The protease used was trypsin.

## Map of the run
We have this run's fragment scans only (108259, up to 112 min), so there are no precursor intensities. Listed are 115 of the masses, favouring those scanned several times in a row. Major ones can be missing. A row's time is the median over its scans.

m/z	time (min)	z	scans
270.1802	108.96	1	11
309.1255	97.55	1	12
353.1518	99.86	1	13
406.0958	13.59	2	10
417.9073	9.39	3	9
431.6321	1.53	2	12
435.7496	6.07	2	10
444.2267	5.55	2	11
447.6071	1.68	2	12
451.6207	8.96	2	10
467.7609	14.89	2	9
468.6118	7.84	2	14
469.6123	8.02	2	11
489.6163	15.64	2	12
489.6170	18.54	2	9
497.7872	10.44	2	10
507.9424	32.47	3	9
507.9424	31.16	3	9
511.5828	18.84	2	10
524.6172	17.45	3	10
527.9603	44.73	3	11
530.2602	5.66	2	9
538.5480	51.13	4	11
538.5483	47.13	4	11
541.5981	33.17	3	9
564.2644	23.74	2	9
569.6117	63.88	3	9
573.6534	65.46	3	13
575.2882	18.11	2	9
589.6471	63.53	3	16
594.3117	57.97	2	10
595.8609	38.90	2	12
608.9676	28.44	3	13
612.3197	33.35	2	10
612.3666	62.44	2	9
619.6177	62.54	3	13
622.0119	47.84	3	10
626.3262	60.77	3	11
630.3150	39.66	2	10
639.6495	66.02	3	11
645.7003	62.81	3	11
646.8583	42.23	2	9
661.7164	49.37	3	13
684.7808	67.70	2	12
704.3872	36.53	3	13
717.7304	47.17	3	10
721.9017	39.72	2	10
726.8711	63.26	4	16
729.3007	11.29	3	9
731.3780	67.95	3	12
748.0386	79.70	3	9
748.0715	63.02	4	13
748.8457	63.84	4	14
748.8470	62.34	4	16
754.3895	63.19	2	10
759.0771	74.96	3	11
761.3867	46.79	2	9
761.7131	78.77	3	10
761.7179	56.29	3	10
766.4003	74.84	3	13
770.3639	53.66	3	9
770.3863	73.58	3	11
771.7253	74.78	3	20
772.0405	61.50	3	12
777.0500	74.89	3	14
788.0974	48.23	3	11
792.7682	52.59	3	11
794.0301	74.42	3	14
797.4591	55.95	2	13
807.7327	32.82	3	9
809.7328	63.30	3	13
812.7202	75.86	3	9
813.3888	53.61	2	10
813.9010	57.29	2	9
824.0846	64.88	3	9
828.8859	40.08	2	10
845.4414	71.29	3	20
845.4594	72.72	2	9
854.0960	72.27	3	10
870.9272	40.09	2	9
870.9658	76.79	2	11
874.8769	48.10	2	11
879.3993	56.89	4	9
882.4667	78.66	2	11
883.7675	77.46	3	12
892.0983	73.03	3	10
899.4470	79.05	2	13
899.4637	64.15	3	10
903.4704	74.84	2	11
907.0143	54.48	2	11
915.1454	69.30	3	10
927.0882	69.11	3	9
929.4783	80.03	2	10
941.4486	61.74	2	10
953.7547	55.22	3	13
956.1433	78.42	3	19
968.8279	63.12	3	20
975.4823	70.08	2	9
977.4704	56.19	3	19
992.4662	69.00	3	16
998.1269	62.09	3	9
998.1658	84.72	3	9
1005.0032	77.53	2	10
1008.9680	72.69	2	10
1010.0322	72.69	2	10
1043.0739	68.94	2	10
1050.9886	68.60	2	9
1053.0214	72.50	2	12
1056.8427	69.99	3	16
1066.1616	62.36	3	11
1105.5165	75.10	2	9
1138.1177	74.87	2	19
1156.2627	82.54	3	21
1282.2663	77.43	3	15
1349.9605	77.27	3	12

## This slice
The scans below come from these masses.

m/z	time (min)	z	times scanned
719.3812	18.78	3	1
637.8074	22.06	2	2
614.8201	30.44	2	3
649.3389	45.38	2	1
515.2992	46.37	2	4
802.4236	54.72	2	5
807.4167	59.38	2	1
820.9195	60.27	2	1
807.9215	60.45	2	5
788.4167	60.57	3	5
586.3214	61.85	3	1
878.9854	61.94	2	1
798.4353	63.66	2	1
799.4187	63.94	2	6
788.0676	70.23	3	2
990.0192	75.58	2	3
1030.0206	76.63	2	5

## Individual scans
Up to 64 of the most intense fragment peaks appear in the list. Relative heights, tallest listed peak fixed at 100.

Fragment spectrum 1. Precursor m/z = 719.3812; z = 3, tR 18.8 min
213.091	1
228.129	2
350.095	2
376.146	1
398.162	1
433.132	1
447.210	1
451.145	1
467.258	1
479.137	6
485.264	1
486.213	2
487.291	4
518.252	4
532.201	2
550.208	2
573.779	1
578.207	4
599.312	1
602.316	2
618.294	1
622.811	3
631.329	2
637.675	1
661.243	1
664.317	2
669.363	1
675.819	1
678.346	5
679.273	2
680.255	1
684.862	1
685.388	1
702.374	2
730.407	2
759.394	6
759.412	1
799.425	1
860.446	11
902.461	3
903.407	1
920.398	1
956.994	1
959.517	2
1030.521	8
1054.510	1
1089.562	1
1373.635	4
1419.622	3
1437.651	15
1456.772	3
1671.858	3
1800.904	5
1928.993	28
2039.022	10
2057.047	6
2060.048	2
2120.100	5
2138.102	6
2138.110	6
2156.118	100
Ions assigned: 487.291 [y(5)+]; 602.316 [y(6)+ +D]; 730.407 [y(7)+ +K]; 902.461 [y(9)+ +GD]; 1030.521 [y(11)+ +GA]; 622.811 [y(13)++ +VD]; 1456.772 [y(15)+ +VI]; 1671.858 [y(17)+ +NT]; 1800.904 [y(18)+ +E]; 1928.993 [y(19)+ +K]; 2057.047 [y(20)+ +Q]; 228.129 [b(2)+ +VQ]; 485.264 [b(4)+ +KE]; 599.312 [b(5)+ +N]; 799.425 [b(7)+ +TV]; 2039.022 [y(20)-H2O+]; 467.258 [b(4)-H2O+]; 2156.118 [parent+]
First choice: VQKENTVIVDGAGDKDAIAGR (0.99)

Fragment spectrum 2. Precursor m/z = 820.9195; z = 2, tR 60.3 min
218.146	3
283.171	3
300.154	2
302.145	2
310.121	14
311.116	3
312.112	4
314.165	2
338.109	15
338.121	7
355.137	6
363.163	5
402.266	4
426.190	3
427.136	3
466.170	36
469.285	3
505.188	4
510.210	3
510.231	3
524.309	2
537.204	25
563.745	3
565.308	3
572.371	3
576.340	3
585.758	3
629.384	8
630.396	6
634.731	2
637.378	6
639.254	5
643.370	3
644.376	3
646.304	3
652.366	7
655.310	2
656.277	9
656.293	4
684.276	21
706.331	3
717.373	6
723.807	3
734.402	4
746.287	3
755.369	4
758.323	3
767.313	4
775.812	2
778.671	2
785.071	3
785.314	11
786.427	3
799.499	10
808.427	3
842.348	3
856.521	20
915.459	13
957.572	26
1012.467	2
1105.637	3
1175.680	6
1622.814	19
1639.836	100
Ions assigned: 218.146 [y(2)+ +AK]; 402.266 [y(4)+ +AL]; 572.371 [y(6)+ +GI]; 629.384 [y(7)+ +G]; 799.499 [y(9)+ +GL]; 856.521 [y(10)+ +G]; 957.572 [y(11)+ +T]; 1175.680 [y(13)+ +AF]; 652.366 [y(14)++ +Q]; 338.121 [b(2)+ +[Carbamyl]-MY]; 466.170 [b(3)+ +Q]; 537.204 [b(4)+ +A]; 684.276 [b(5)+ +F]; 785.314 [b(6)+ +T]; 842.348 [b(7)+ +G]; 1012.467 [b(9)+ +GL]; 643.370 [y(14)-H2O++]; 767.313 [b(6)-H2O+]; 310.121 [a(2)+]; 363.163 [int YQA]; 510.231 [int YQAF]
First choice: [Carbamyl]-MYQAFTGGLGGIALAK (0.90)

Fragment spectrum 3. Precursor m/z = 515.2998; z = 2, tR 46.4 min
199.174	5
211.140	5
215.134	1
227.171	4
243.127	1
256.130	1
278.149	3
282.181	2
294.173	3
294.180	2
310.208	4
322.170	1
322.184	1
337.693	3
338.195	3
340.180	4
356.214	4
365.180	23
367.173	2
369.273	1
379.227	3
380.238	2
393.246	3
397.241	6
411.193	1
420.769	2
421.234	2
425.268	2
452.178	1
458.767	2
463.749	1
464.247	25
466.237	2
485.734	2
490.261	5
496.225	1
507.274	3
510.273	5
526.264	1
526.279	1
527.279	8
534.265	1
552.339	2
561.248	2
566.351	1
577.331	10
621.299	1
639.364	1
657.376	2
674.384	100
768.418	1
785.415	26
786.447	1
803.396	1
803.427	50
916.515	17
Ions assigned: 278.149 [y(2)+ +MK]; 365.180 [y(3)+ +S]; 464.247 [y(4)+ +V]; 577.331 [y(5)+ +I]; 674.384 [y(6)+ +P]; 337.693 [y(6)++]; 803.427 [y(7)+ +E]; 916.515 [y(8)+ +L]; 458.767 [y(8)++]; 227.171 [b(2)+ +LL]; 356.214 [b(3)+ +E]; 566.351 [b(5)+ +PI]; 785.415 [y(7)-H2O+]; 211.140 [int PI]; 310.208 [int PIV]; 397.241 [int PIVS]
First choice: LLEPIVSMK (0.99)

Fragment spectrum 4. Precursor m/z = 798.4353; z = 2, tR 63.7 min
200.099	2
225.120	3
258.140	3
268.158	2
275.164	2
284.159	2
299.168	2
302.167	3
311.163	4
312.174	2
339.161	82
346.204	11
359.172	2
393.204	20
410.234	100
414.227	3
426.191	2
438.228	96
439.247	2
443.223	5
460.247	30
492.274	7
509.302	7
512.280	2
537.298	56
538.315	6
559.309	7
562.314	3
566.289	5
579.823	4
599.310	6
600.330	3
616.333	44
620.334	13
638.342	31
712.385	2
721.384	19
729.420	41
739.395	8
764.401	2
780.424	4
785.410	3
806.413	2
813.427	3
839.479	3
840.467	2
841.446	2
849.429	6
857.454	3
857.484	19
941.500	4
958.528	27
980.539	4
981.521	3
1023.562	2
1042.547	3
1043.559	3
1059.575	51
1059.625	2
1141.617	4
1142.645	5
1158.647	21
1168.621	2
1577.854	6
Ions assigned: 275.164 [y(2)+ +QK]; 346.204 [y(3)+ +A]; 460.247 [y(4)+ +N]; 559.309 [y(5)+ +V]; 616.333 [y(6)+ +G]; 729.420 [y(7)+ +L]; 857.484 [y(8)+ +Q]; 958.528 [y(9)+ +T]; 1059.575 [y(10)+ +T]; 1158.647 [y(11)+ +V]; 579.823 [y(11)++]; 225.120 [b(2)+ +[Gln->pyro-Glu]-QL]; 339.161 [b(3)+ +N]; 438.228 [b(4)+ +V]; 537.298 [b(5)+ +V]; 638.342 [b(6)+ +T]; 739.395 [b(7)+ +T]; 980.539 [b(9)+ +QL]; 258.140 [y(2)-NH3+]; 443.223 [y(4)-NH3+]; 599.310 [y(6)-NH3+]; 712.385 [y(7)-NH3+]; 840.467 [y(8)-NH3+]; 941.500 [y(9)-NH3+]; 1042.547 [y(10)-NH3+]; 1141.617 [y(11)-NH3+]; 620.334 [b(6)-H2O+]; 721.384 [b(7)-H2O+]; 849.429 [b(8)-H2O+]; 311.163 [a(3)+]; 410.234 [a(4)+]; 509.302 [a(5)+]; 200.099 [int AQ]; 284.159 [int VTT-H2O]; 299.168 [int QLG]; 302.167 [int VTT]; 414.227 [int NVVT]; 1043.559 [y(10)-NH3+ isotope]
First choice: [Gln->pyro-Glu]-QLNVVTTQLGVNAQK (0.99)

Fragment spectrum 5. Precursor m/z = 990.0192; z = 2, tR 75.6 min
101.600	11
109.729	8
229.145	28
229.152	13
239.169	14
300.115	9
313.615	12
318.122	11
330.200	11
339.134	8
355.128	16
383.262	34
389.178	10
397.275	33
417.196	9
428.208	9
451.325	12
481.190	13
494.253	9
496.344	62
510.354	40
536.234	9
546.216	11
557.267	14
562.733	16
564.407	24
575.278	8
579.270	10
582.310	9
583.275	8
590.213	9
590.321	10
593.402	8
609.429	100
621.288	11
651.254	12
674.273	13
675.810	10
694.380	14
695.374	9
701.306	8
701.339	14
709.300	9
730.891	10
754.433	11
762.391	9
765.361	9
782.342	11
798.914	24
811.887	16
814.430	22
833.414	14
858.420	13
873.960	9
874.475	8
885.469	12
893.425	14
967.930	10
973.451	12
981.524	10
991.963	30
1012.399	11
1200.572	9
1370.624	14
Ions assigned: 229.152 [y(2)+ +PL]; 330.200 [y(3)+ +T]; 1370.624 [y(12)+]; 383.262 [b(4)+]; 496.344 [b(5)+ +L]; 609.429 [b(6)+ +L]; 981.524 [parent-NH3++]; 300.115 [int PDS]; 397.275 [int IVAL]
First choice: VIVALLPDSGDRYYSTPL (0.55)

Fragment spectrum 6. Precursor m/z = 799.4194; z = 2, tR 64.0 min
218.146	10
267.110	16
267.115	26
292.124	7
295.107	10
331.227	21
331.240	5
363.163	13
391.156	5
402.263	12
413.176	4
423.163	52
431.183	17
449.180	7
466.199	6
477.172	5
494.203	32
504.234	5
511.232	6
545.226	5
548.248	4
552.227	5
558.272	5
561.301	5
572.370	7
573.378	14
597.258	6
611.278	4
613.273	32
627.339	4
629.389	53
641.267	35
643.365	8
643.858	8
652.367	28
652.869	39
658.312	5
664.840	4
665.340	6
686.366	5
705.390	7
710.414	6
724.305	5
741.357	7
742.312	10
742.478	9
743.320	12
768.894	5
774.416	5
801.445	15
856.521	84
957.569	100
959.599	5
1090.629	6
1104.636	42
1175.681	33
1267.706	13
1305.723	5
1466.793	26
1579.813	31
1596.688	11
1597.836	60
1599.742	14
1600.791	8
Relative to scan 2, this peptide measures about 43.00 Da lighter. Recurring here: scan 2's y(2)+, y(4)+, y(6)+, y(7)+, y(10)+, y(11)+, y(13)+ and y(14)++. Shifted by that mass: that scan's b(3)+ to 423.163, b(4)+ to 494.203, b(5)+ to 641.267, b(6)+ to 742.312.
Ions assigned: 218.146 [y(2)+ +AK]; 331.240 [y(3)+ +L]; 402.263 [y(4)+ +A]; 572.370 [y(6)+ +GI]; 629.389 [y(7)+ +G]; 742.478 [y(8)+ +L]; 856.521 [y(10)+ +GG]; 957.569 [y(11)+ +T]; 1104.636 [y(12)+ +F]; 1175.681 [y(13)+ +A]; 652.367 [y(14)++ +Q]; 1466.793 [y(15)+ +Y]; 295.107 [b(2)+ +MY]; 423.163 [b(3)+ +Q]; 494.203 [b(4)+ +A]; 641.267 [b(5)+ +F]; 742.312 [b(6)+ +T]; 643.365 [y(14)-H2O++]; 643.858 [y(14)-NH3++]; 477.172 [b(4)-NH3+]; 724.305 [b(6)-H2O+]; 267.115 [a(2)+]; 613.273 [a(5)+]; 1597.836 [parent+]; 363.163 [int YQA]; 652.869 [y(14)++ isotope]
First choice: MYQAFTGGLGGIALAK (0.99)

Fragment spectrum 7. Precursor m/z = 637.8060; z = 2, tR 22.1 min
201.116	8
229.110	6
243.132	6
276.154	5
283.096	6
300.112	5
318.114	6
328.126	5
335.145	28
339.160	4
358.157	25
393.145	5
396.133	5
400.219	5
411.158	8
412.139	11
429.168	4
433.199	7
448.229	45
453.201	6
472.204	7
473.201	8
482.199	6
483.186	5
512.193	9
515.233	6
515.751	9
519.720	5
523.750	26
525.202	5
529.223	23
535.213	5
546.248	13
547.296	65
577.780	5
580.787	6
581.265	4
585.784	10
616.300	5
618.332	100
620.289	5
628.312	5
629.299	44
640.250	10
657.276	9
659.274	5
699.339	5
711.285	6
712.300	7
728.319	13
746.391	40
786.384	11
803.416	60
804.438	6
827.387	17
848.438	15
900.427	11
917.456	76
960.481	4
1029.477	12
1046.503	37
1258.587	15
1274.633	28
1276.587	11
Ions assigned: 335.145 [y(2)+ +C[Carbamidomethyl]R]; 448.229 [y(3)+ +L]; 547.296 [y(4)+ +V]; 618.332 [y(5)+ +A]; 746.391 [y(6)+ +Q]; 803.416 [y(7)+ +G]; 917.456 [y(8)+ +N]; 1046.503 [y(9)+ +E]; 523.750 [y(9)++]; 358.157 [b(3)+ +DIE]; 472.204 [b(4)+ +N]; 529.223 [b(5)+ +G]; 657.276 [b(6)+ +Q]; 728.319 [b(7)+ +A]; 827.387 [b(8)+ +V]; 786.384 [y(7)-NH3+]; 900.427 [y(8)-NH3+]; 1029.477 [y(9)-NH3+]; 515.233 [y(9)-NH3++]; 512.193 [b(5)-NH3+]; 640.250 [b(6)-NH3+]; 711.285 [b(7)-NH3+]; 629.299 [parent-NH3++]; 243.132 [int IE]; 429.168 [int ENGQ]
First choice: DIENGQAVLC[Carbamidomethyl]R (0.70); else DIENGQAVIC[Carbamidomethyl]R (0.25)
I/L variants: identical fragment masses.

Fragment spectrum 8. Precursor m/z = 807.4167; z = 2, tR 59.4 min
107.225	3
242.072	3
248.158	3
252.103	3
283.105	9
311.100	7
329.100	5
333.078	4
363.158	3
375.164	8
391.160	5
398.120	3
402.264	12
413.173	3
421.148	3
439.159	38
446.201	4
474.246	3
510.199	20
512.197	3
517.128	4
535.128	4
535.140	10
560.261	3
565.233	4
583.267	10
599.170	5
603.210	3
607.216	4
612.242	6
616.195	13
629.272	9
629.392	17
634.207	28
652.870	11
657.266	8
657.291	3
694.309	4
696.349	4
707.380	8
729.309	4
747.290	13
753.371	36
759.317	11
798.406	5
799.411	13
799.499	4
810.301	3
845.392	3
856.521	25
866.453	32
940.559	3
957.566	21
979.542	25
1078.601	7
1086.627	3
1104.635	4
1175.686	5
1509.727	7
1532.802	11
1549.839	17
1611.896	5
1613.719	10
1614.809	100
Against scan 6, the neutral mass is about 15.99 Da heavier. Shared peaks include that scan's y(4)+, y(7)+, y(10)+, y(11)+ and y(12)+. Moved by the same mass: scan 6's b(3)+ to 439.159, b(4)+ to 510.199, b(5)+ to 657.266.
Ions assigned: 402.264 [y(4)+]; 629.392 [y(7)+ +GGI]; 799.499 [y(9)+ +GL]; 856.521 [y(10)+ +G]; 957.566 [y(11)+ +T]; 1104.635 [y(12)+ +F]; 439.159 [b(3)+ +M[Oxidation]YQ]; 510.199 [b(4)+ +A]; 657.266 [b(5)+ +F]; 1086.627 [y(12)-H2O+]; 375.164 [b(3)-CH4SO+]; 421.148 [b(3)-H2O+]; 446.201 [b(4)-CH4SO+]; 629.272 [a(5)+]; 798.406 [parent-H2O++]
First choice: M[Oxidation]YQAFTGGLGGIALAK (0.90)
Likely co-fragmented peptide: DSGC[Carbamidomethyl]DVIIGLYEGSK, 2+, precursor 806.87. Ions: 535.140 [b(5)+]; 583.267 [y(5)+]; 634.207 [b(6)+]; 696.349 [y(6)+]; 747.290 [b(7)+]; 753.371 [y(7)+]; 866.453 [y(8)+]; 979.542 [y(9)+]; 1078.601 [y(10)+]

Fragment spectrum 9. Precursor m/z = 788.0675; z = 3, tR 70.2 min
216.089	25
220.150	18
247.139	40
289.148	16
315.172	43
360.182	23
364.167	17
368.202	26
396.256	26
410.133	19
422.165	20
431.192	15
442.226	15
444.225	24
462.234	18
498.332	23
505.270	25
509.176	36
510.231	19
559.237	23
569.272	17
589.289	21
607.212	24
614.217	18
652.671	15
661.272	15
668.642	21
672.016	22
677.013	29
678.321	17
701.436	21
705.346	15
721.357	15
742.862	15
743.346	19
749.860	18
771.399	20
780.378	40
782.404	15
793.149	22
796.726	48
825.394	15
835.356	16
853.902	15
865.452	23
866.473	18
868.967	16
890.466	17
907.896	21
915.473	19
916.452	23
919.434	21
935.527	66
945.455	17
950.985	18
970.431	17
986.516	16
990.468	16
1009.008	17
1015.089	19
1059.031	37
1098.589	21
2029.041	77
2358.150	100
Ions assigned: 701.436 [y(7)+]; 935.527 [y(9)+ +AY]; 1098.589 [y(10)+ +Y]; 915.473 [y(17)++]; 950.985 [y(18)++ +A]; 986.516 [y(19)++ +A]; 2029.041 [y(20)+ +G]; 677.013 [y(20)+++]; 247.139 [b(2)+ +FV]; 462.234 [b(5)+ +SGA]; 721.357 [b(8)+ +ATS]; 444.225 [b(5)-H2O+]; 782.404 [parent-NH3+++]; 431.192 [int PFAD]
First choice: FVSGAATSPFADIYAYAGGQLKK (0.90)

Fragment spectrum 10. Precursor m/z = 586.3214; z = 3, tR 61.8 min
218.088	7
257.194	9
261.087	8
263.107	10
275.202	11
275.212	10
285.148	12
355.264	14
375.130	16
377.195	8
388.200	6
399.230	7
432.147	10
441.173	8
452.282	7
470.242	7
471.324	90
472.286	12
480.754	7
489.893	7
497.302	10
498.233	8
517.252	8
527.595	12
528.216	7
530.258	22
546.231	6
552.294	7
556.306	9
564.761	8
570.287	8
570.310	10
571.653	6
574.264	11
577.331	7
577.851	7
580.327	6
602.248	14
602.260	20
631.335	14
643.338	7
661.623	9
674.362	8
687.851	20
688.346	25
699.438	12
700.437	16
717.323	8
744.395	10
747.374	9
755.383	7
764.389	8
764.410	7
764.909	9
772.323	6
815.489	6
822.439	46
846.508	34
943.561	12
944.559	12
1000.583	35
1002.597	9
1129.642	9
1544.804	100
Ions assigned: 275.212 [y(2)+ +KK]; 471.324 [y(4)+ +PV]; 699.438 [y(6)+ +LD]; 846.508 [y(7)+ +F]; 943.561 [y(8)+ +P]; 472.286 [y(8)++]; 1000.583 [y(9)+ +G]; 1129.642 [y(10)+ +E]; 687.851 [y(12)++ +NM]; 744.395 [y(13)++ +I]; 1544.804 [y(14)+ +G]; 822.439 [y(15)++ +V]; 497.302 [b(5)+]; 556.306 [y(10)-H2O++]; 764.389 [y(14)-NH3++]; 580.327 [parent-H2O+++]; 261.087 [int ME]; 375.130 [int NME]; 570.287 [int PFLDP]; 944.559 [y(8)+ isotope]
First choice: IVGINMEGPFLDPVKK (0.99)

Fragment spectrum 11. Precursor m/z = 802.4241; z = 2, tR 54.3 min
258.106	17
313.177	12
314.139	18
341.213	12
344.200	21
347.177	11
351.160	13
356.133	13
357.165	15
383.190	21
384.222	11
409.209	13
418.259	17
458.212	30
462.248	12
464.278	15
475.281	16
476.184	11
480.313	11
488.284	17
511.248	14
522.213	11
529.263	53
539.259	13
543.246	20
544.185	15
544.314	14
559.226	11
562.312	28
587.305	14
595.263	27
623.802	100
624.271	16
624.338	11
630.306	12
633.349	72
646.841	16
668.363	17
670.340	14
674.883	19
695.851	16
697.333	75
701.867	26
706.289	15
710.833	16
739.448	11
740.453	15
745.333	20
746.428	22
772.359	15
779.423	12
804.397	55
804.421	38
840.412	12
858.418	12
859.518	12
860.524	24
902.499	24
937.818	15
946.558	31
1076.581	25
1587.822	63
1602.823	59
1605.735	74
Ions assigned: 418.259 [y(4)+]; 475.281 [y(5)+ +G]; 562.312 [y(6)+ +S]; 633.349 [y(7)+ +A]; 746.428 [y(8)+ +L]; 859.518 [y(9)+ +L]; 946.558 [y(10)+ +S]; 624.338 [y(13)++ +TAE]; 258.106 [b(3)+ +GAE]; 458.212 [b(5)+ +VT]; 529.263 [b(6)+ +A]; 745.333 [b(8)+ +ES]; 858.418 [b(9)+ +L]; 544.314 [y(6)-H2O+]; 511.248 [b(6)-H2O+]; 840.412 [b(9)-H2O+]
First choice: GAEVTAESLLASGAISK (0.99)

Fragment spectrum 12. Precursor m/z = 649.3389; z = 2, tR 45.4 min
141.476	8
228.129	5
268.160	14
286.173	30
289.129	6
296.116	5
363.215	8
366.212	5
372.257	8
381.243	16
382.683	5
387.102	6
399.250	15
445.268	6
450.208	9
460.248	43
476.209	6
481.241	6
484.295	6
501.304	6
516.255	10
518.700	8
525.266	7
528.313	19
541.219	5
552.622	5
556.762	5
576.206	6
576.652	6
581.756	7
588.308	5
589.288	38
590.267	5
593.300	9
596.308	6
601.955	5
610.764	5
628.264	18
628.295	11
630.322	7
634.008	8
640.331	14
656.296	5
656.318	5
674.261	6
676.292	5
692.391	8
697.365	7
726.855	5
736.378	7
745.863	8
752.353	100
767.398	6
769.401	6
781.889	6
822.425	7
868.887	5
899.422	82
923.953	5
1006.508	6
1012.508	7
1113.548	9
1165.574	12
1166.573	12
Ions assigned: 460.248 [y(4)+]; 589.288 [y(5)+ +E]; 752.353 [y(6)+ +Y]; 899.422 [y(7)+ +F]; 450.208 [y(7)++]; 1012.508 [y(8)+ +L]; 1113.548 [y(9)+ +T]; 286.173 [b(3)+ +LAT]; 399.250 [b(4)+ +L]; 1166.573 [y(10)-H2O+]; 268.160 [b(3)-H2O+]; 381.243 [b(4)-H2O+]; 528.313 [b(5)-H2O+]; 640.331 [parent-H2O++]; 525.266 [int TLFY]
First choice: LATLFYEPSTR (0.99)

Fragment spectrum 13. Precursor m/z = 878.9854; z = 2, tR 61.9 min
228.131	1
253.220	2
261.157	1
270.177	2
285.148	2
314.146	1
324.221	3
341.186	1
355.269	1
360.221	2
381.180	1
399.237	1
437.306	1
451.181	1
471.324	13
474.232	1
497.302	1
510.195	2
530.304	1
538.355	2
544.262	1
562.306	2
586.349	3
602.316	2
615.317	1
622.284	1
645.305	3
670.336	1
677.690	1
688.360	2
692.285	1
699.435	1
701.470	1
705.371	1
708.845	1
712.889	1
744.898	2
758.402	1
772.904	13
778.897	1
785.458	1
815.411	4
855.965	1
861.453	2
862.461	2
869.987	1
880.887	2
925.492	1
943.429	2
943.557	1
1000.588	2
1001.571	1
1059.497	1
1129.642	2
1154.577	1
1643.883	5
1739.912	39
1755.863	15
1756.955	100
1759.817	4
The same neutral mass as scan 10, in a different charge state and at about the same time. The peaks in common include scan 10's b(5)+, y(4)+, y(6)+, y(8)+, y(9)+ and y(10)+.
Ions assigned: 471.324 [y(4)+]; 586.349 [y(5)+ +D]; 699.435 [y(6)+ +L]; 943.557 [y(8)+ +PF]; 1000.588 [y(9)+ +G]; 1129.642 [y(10)+ +E]; 772.904 [y(14)++]; 1643.883 [y(15)+ +V]; 270.177 [b(3)+ +IVG]; 497.302 [b(5)+ +IN]; 1154.577 [b(11)-NH3+]; 869.987 [parent-H2O++]; 1756.955 [parent+]
First choice: IVGINMEGPFLDPVKK (0.99)

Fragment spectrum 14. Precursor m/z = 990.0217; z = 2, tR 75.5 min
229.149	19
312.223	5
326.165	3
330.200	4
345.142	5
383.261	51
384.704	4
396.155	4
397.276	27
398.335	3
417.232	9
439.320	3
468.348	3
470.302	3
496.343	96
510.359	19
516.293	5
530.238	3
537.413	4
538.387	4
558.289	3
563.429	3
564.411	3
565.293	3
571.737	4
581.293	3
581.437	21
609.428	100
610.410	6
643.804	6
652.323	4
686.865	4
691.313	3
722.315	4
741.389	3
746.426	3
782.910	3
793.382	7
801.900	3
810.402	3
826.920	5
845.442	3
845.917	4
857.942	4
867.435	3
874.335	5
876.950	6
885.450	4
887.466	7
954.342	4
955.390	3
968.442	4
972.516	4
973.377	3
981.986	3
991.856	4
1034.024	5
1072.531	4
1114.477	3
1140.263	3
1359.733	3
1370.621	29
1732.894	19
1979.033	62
Ions assigned: 229.149 [y(2)+ +PL]; 330.200 [y(3)+ +T]; 417.232 [y(4)+ +S]; 1370.621 [y(12)+]; 312.223 [b(3)+ +VIV]; 383.261 [b(4)+ +A]; 496.343 [b(5)+ +L]; 609.428 [b(6)+ +L]; 1732.894 [b(16)-H2O+]; 867.435 [b(16)-NH3++]; 468.348 [a(5)+]; 581.437 [a(6)+]; 1979.033 [parent+]; 397.276 [int IVAL]
First choice: VIVALLPDSGDRYYSTPL (0.70)

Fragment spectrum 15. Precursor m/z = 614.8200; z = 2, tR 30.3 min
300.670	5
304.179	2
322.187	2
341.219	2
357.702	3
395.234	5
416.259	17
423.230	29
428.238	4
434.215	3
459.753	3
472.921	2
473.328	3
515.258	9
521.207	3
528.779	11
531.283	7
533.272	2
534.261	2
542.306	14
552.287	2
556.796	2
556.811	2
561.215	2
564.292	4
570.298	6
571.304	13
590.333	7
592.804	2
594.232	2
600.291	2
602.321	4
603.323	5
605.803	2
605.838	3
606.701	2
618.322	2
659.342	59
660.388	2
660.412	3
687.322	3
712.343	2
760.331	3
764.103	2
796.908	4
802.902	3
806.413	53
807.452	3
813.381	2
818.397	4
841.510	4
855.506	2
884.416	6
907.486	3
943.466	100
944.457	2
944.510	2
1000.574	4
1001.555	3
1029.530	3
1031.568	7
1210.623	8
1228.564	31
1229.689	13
Ions assigned: 416.259 [y(4)+]; 531.283 [y(5)+ +D]; 602.321 [y(6)+ +A]; 659.342 [y(7)+ +G]; 806.413 [y(8)+ +F]; 943.466 [y(9)+ +H]; 528.779 [y(10)++ +I]; 564.292 [y(11)++ +A]; 423.230 [b(4)+]; 570.298 [b(5)+ +F]; 813.381 [b(8)+ +GAD]; 884.416 [b(9)+ +A]; 552.287 [b(5)-H2O+]; 395.234 [a(4)+]; 542.306 [a(5)+]; 322.187 [int AIH]
First choice: TAIHFGADALGR (0.99)

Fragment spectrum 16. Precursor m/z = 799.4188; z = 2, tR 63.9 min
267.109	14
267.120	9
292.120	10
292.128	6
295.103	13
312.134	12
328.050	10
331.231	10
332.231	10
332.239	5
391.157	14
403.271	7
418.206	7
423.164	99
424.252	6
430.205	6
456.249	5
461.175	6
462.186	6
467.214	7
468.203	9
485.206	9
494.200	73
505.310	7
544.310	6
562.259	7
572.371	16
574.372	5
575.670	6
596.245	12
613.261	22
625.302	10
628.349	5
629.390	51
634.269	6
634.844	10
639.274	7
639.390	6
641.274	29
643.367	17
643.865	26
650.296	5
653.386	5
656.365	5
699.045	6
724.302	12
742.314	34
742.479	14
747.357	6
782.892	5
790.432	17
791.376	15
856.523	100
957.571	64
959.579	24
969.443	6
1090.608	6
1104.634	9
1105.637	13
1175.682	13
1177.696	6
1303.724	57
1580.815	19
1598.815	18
Same precursor as scan 6 and at about the same time. The peaks in common include that scan's b(6)+, y(6)+, y(7)+, y(8)+, y(10)+, y(11)+, y(12)+ and y(13)+.
Ions assigned: 331.231 [y(3)+ +LAK]; 572.371 [y(6)+ +GIA]; 629.390 [y(7)+ +G]; 742.479 [y(8)+ +L]; 856.523 [y(10)+ +GG]; 957.571 [y(11)+ +T]; 1104.634 [y(12)+ +F]; 1175.682 [y(13)+ +A]; 1303.724 [y(14)+ +Q]; 295.103 [b(2)+ +MY]; 423.164 [b(3)+ +Q]; 494.200 [b(4)+ +A]; 641.274 [b(5)+ +F]; 742.314 [b(6)+ +T]; 969.443 [b(9)+ +GGL]; 544.310 [y(12)-NH3++]; 643.367 [y(14)-H2O++]; 643.865 [y(14)-NH3++]; 724.302 [b(6)-H2O+]; 267.120 [a(2)+]; 790.432 [parent-H2O++]; 292.128 [int YQ]
First choice: MYQAFTGGLGGIALAK (0.99)

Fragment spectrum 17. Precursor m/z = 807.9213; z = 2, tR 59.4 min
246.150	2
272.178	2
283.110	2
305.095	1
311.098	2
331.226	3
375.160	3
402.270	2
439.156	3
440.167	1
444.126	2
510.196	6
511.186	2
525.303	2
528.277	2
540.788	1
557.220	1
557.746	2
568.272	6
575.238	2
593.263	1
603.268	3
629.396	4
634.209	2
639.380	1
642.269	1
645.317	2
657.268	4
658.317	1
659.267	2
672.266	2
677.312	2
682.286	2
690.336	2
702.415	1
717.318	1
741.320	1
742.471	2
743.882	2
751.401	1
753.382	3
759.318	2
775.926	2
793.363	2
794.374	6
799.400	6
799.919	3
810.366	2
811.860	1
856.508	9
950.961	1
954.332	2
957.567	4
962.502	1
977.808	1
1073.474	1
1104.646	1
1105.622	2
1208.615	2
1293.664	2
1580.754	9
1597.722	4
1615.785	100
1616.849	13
Ions assigned: 331.226 [y(3)+ +LAK]; 402.270 [y(4)+ +A]; 629.396 [y(7)+ +GGI]; 742.471 [y(8)+ +L]; 856.508 [y(10)+ +GG]; 957.567 [y(11)+ +T]; 1104.646 [y(12)+ +F]; 439.156 [b(3)+ +M[Oxidation]YQ]; 510.196 [b(4)+ +A]; 657.268 [b(5)+ +F]; 283.110 [a(2)+]
First choice: M[Oxidation]YQAFTGGLGGIALAK picked at isotope +1 (0.85)

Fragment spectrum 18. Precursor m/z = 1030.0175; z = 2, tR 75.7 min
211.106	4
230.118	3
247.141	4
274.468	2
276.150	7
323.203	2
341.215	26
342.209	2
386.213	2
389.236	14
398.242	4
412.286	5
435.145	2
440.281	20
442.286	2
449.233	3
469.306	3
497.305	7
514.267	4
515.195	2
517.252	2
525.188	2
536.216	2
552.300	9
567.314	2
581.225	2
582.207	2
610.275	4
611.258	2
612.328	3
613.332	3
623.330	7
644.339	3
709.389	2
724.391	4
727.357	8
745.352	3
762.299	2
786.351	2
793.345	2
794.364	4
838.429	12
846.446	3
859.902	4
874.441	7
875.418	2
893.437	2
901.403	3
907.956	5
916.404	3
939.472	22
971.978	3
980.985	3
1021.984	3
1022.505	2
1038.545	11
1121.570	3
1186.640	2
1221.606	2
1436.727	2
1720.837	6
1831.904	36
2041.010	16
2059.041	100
Ions assigned: 276.150 [y(2)+ +EK]; 389.236 [y(3)+ +L]; 552.300 [y(4)+ +Y]; 623.330 [y(5)+ +A]; 724.391 [y(6)+ +T]; 838.429 [y(7)+ +N]; 939.472 [y(8)+ +T]; 1038.545 [y(9)+ +V]; 859.902 [y(15)++]; 1831.904 [y(16)+ +L]; 341.215 [b(3)+ +VQL]; 440.281 [b(4)+ +V]; 497.305 [b(5)+ +G]; 612.328 [b(6)+ +D]; 727.357 [b(7)+ +D]; 874.441 [b(8)+ +F]; 1221.606 [b(11)+ +FVT]; 1436.727 [b(13)+ +NT]; 907.956 [y(16)-NH3++]; 971.978 [y(17)-NH3++]; 211.106 [b(2)-NH3+]; 323.203 [b(3)-H2O+]; 412.286 [a(4)+]; 247.141 [int FV]; 435.145 [int GDDF]; 449.233 [int TAYL]
First choice: VQLVGDDFFVTNTAYLEK (0.99)

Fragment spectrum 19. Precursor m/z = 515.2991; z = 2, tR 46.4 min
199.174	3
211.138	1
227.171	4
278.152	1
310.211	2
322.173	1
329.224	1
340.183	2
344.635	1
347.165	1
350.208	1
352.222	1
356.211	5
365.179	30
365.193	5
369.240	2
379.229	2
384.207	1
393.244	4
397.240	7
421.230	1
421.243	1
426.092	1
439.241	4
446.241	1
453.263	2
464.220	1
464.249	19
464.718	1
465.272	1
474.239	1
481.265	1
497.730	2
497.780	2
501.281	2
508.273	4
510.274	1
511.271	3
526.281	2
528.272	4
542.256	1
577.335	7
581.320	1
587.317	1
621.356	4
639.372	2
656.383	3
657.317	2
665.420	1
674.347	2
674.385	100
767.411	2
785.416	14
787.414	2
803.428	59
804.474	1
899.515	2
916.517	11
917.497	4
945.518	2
Same precursor as scan 3 and at about the same time. Recurring here: that scan's b(3)+, y(2)+, y(3)+, y(4)+, y(5)+, y(6)+, y(7)+ and y(8)+.
Ions assigned: 278.152 [y(2)+ +MK]; 365.179 [y(3)+ +S]; 464.249 [y(4)+ +V]; 577.335 [y(5)+ +I]; 674.385 [y(6)+ +P]; 803.428 [y(7)+ +E]; 916.517 [y(8)+ +L]; 227.171 [b(2)+ +LL]; 356.211 [b(3)+ +E]; 453.263 [b(4)+ +P]; 665.420 [b(6)+ +IV]; 446.241 [y(4)-H2O+]; 656.383 [y(6)-H2O+]; 785.416 [y(7)-H2O+]; 310.211 [int PIV]; 322.173 [int LEP-H2O]; 340.183 [int LEP]; 397.240 [int PIVS]
First choice: LLEPIVSMK (0.99)

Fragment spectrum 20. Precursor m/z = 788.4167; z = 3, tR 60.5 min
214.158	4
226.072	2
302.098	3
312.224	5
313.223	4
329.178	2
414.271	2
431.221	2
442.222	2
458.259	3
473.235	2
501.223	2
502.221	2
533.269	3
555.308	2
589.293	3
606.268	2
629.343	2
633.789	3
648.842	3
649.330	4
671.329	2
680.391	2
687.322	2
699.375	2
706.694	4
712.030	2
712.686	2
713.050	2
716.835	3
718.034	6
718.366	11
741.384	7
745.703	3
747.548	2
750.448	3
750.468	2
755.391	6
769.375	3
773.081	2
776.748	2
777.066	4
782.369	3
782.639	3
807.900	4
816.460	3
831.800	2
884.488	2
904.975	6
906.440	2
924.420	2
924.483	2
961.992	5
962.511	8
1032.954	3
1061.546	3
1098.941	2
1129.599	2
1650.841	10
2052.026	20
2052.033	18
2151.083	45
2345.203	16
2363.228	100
Ions assigned: 750.448 [y(6)+]; 1650.841 [y(15)+]; 904.975 [y(17)++ +GT]; 961.992 [y(18)++ +N]; 2052.026 [y(19)+ +E]; 2151.083 [y(20)+ +V]; 755.391 [y(21)+++ +L]; 312.224 [b(3)+ +VLV]; 555.308 [b(5)+ +EN]; 741.384 [b(15)-NH3++]; 2363.228 [parent+]; 302.098 [int DGE]; 329.178 [int GTGI]
First choice: VLVENGTGISVKDGEDYVSIIR (0.90)

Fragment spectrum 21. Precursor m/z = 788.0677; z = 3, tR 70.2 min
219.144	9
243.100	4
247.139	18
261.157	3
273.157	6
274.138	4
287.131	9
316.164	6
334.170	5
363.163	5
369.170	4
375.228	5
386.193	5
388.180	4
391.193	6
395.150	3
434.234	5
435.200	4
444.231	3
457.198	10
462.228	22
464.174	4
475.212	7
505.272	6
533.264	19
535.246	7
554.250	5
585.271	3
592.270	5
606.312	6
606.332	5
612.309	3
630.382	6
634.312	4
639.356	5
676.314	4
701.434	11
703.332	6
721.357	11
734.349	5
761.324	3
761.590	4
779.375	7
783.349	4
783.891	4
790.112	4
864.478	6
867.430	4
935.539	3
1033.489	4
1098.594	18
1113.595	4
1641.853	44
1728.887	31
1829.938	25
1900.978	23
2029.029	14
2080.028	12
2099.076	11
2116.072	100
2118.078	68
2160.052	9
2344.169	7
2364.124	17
Same precursor as scan 9 and at about the same time. Shared peaks include that scan's b(2)+, b(5)+, b(8)+, y(7)+, y(9)+, y(10)+ and y(20)+.
Ions assigned: 630.382 [y(6)+]; 701.434 [y(7)+ +A]; 864.478 [y(8)+ +Y]; 935.539 [y(9)+ +A]; 1098.594 [y(10)+ +Y]; 606.332 [y(11)++ +I]; 1641.853 [y(15)+]; 1728.887 [y(16)+ +S]; 1829.938 [y(17)+ +T]; 1900.978 [y(18)+ +A]; 2029.029 [y(20)+ +GA]; 2116.072 [y(21)+ +S]; 247.139 [b(2)+ +FV]; 334.170 [b(3)+ +S]; 391.193 [b(4)+ +G]; 462.228 [b(5)+ +A]; 533.264 [b(6)+ +A]; 634.312 [b(7)+ +T]; 721.357 [b(8)+ +S]; 2099.076 [y(21)-NH3+]; 316.164 [b(3)-H2O+]; 444.231 [b(5)-H2O+]; 703.332 [b(8)-H2O+]; 219.144 [a(2)+]; 434.234 [a(5)+]; 505.272 [a(6)+]; 287.131 [int SGAA]; 363.163 [int AYAG]
First choice: FVSGAATSPFADIYAYAGGQLKK (0.99)

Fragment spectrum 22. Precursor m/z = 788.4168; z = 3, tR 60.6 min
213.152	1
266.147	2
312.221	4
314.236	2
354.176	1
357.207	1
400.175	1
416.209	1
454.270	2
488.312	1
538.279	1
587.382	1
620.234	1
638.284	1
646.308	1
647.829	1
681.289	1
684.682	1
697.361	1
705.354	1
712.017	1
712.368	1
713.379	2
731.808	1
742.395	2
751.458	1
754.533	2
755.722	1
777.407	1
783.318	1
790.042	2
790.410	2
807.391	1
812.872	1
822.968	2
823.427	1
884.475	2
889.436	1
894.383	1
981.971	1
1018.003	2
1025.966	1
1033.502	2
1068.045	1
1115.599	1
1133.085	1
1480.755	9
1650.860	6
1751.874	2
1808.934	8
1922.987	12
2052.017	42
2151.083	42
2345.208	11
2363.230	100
The same precursor as scan 20 and at about the same time. Shared peaks include that scan's b(3)+, y(15)+, y(19)+ and y(20)+.
Ions assigned: 488.312 [y(4)+]; 587.382 [y(5)+ +V]; 647.829 [y(11)++]; 697.361 [y(12)++ +V]; 1480.755 [y(13)+ +S]; 1650.860 [y(15)+ +GI]; 1751.874 [y(16)+ +T]; 1808.934 [y(17)+ +G]; 1922.987 [y(18)+ +N]; 2052.017 [y(19)+ +E]; 2151.083 [y(20)+ +V]; 312.221 [b(3)+ +VLV]; 713.379 [b(7)+]; 807.391 [b(16)++]; 981.971 [b(19)++ +YVS]; 1018.003 [y(19)-NH3++]; 538.279 [b(5)-NH3+]; 2363.230 [parent+]
First choice: VLVENGTGISVKDGEDYVSIIR (0.99)

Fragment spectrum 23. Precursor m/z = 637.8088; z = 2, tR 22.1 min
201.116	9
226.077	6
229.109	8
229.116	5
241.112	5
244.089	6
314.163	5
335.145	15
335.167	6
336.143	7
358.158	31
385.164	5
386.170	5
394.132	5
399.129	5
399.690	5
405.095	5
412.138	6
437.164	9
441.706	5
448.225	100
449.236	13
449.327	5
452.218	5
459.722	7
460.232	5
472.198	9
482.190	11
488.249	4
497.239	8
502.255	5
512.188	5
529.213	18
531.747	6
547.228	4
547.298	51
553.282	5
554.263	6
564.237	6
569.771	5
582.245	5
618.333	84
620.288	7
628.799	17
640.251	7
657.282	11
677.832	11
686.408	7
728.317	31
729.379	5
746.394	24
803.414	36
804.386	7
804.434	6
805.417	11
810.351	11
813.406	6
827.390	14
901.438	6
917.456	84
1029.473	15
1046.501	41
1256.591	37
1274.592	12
Ions assigned: 335.145 [y(2)+ +C[Carbamidomethyl]R]; 448.225 [y(3)+ +L]; 547.298 [y(4)+ +V]; 618.333 [y(5)+ +A]; 746.394 [y(6)+ +Q]; 803.414 [y(7)+ +G]; 917.456 [y(8)+ +N]; 1046.501 [y(9)+ +E]; 229.116 [b(2)+ +DI]; 358.158 [b(3)+ +E]; 472.198 [b(4)+ +N]; 657.282 [b(6)+ +GQ]; 728.317 [b(7)+ +A]; 827.390 [b(8)+ +V]; 1029.473 [y(9)-NH3+]; 512.188 [b(5)-NH3+]; 640.251 [b(6)-NH3+]; 810.351 [b(8)-NH3+]; 628.799 [parent-H2O++]; 244.089 [int EN]
First choice: DIENGQAVLC[Carbamidomethyl]R (0.70); else DIENGQAVIC[Carbamidomethyl]R (0.25)
I/L variants: identical fragment masses.

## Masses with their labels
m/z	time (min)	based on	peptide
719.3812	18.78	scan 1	VQKENTVIVDGAGDKDAIAGR
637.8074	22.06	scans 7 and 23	DIENGQAVLC[Carbamidomethyl]R (I or L uncertain)
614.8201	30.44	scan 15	TAIHFGADALGR
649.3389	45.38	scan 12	LATLFYEPSTR
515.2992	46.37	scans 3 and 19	LLEPIVSMK
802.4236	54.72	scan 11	GAEVTAESLLASGAISK
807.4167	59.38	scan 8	M[Oxidation]YQAFTGGLGGIALAK
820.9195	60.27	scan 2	[Carbamyl]-MYQAFTGGLGGIALAK
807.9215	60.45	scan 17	M[Oxidation]YQAFTGGLGGIALAK picked at isotope +1
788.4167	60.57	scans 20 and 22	VLVENGTGISVKDGEDYVSIIR
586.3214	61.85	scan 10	IVGINMEGPFLDPVKK
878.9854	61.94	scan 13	IVGINMEGPFLDPVKK
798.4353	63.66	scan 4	[Gln->pyro-Glu]-QLNVVTTQLGVNAQK
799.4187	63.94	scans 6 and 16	MYQAFTGGLGGIALAK
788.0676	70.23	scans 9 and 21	FVSGAATSPFADIYAYAGGQLKK
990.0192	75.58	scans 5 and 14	VIVALLPDSGDRYYSTPL (uncertain)
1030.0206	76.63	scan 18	VQLVGDDFFVTNTAYLEK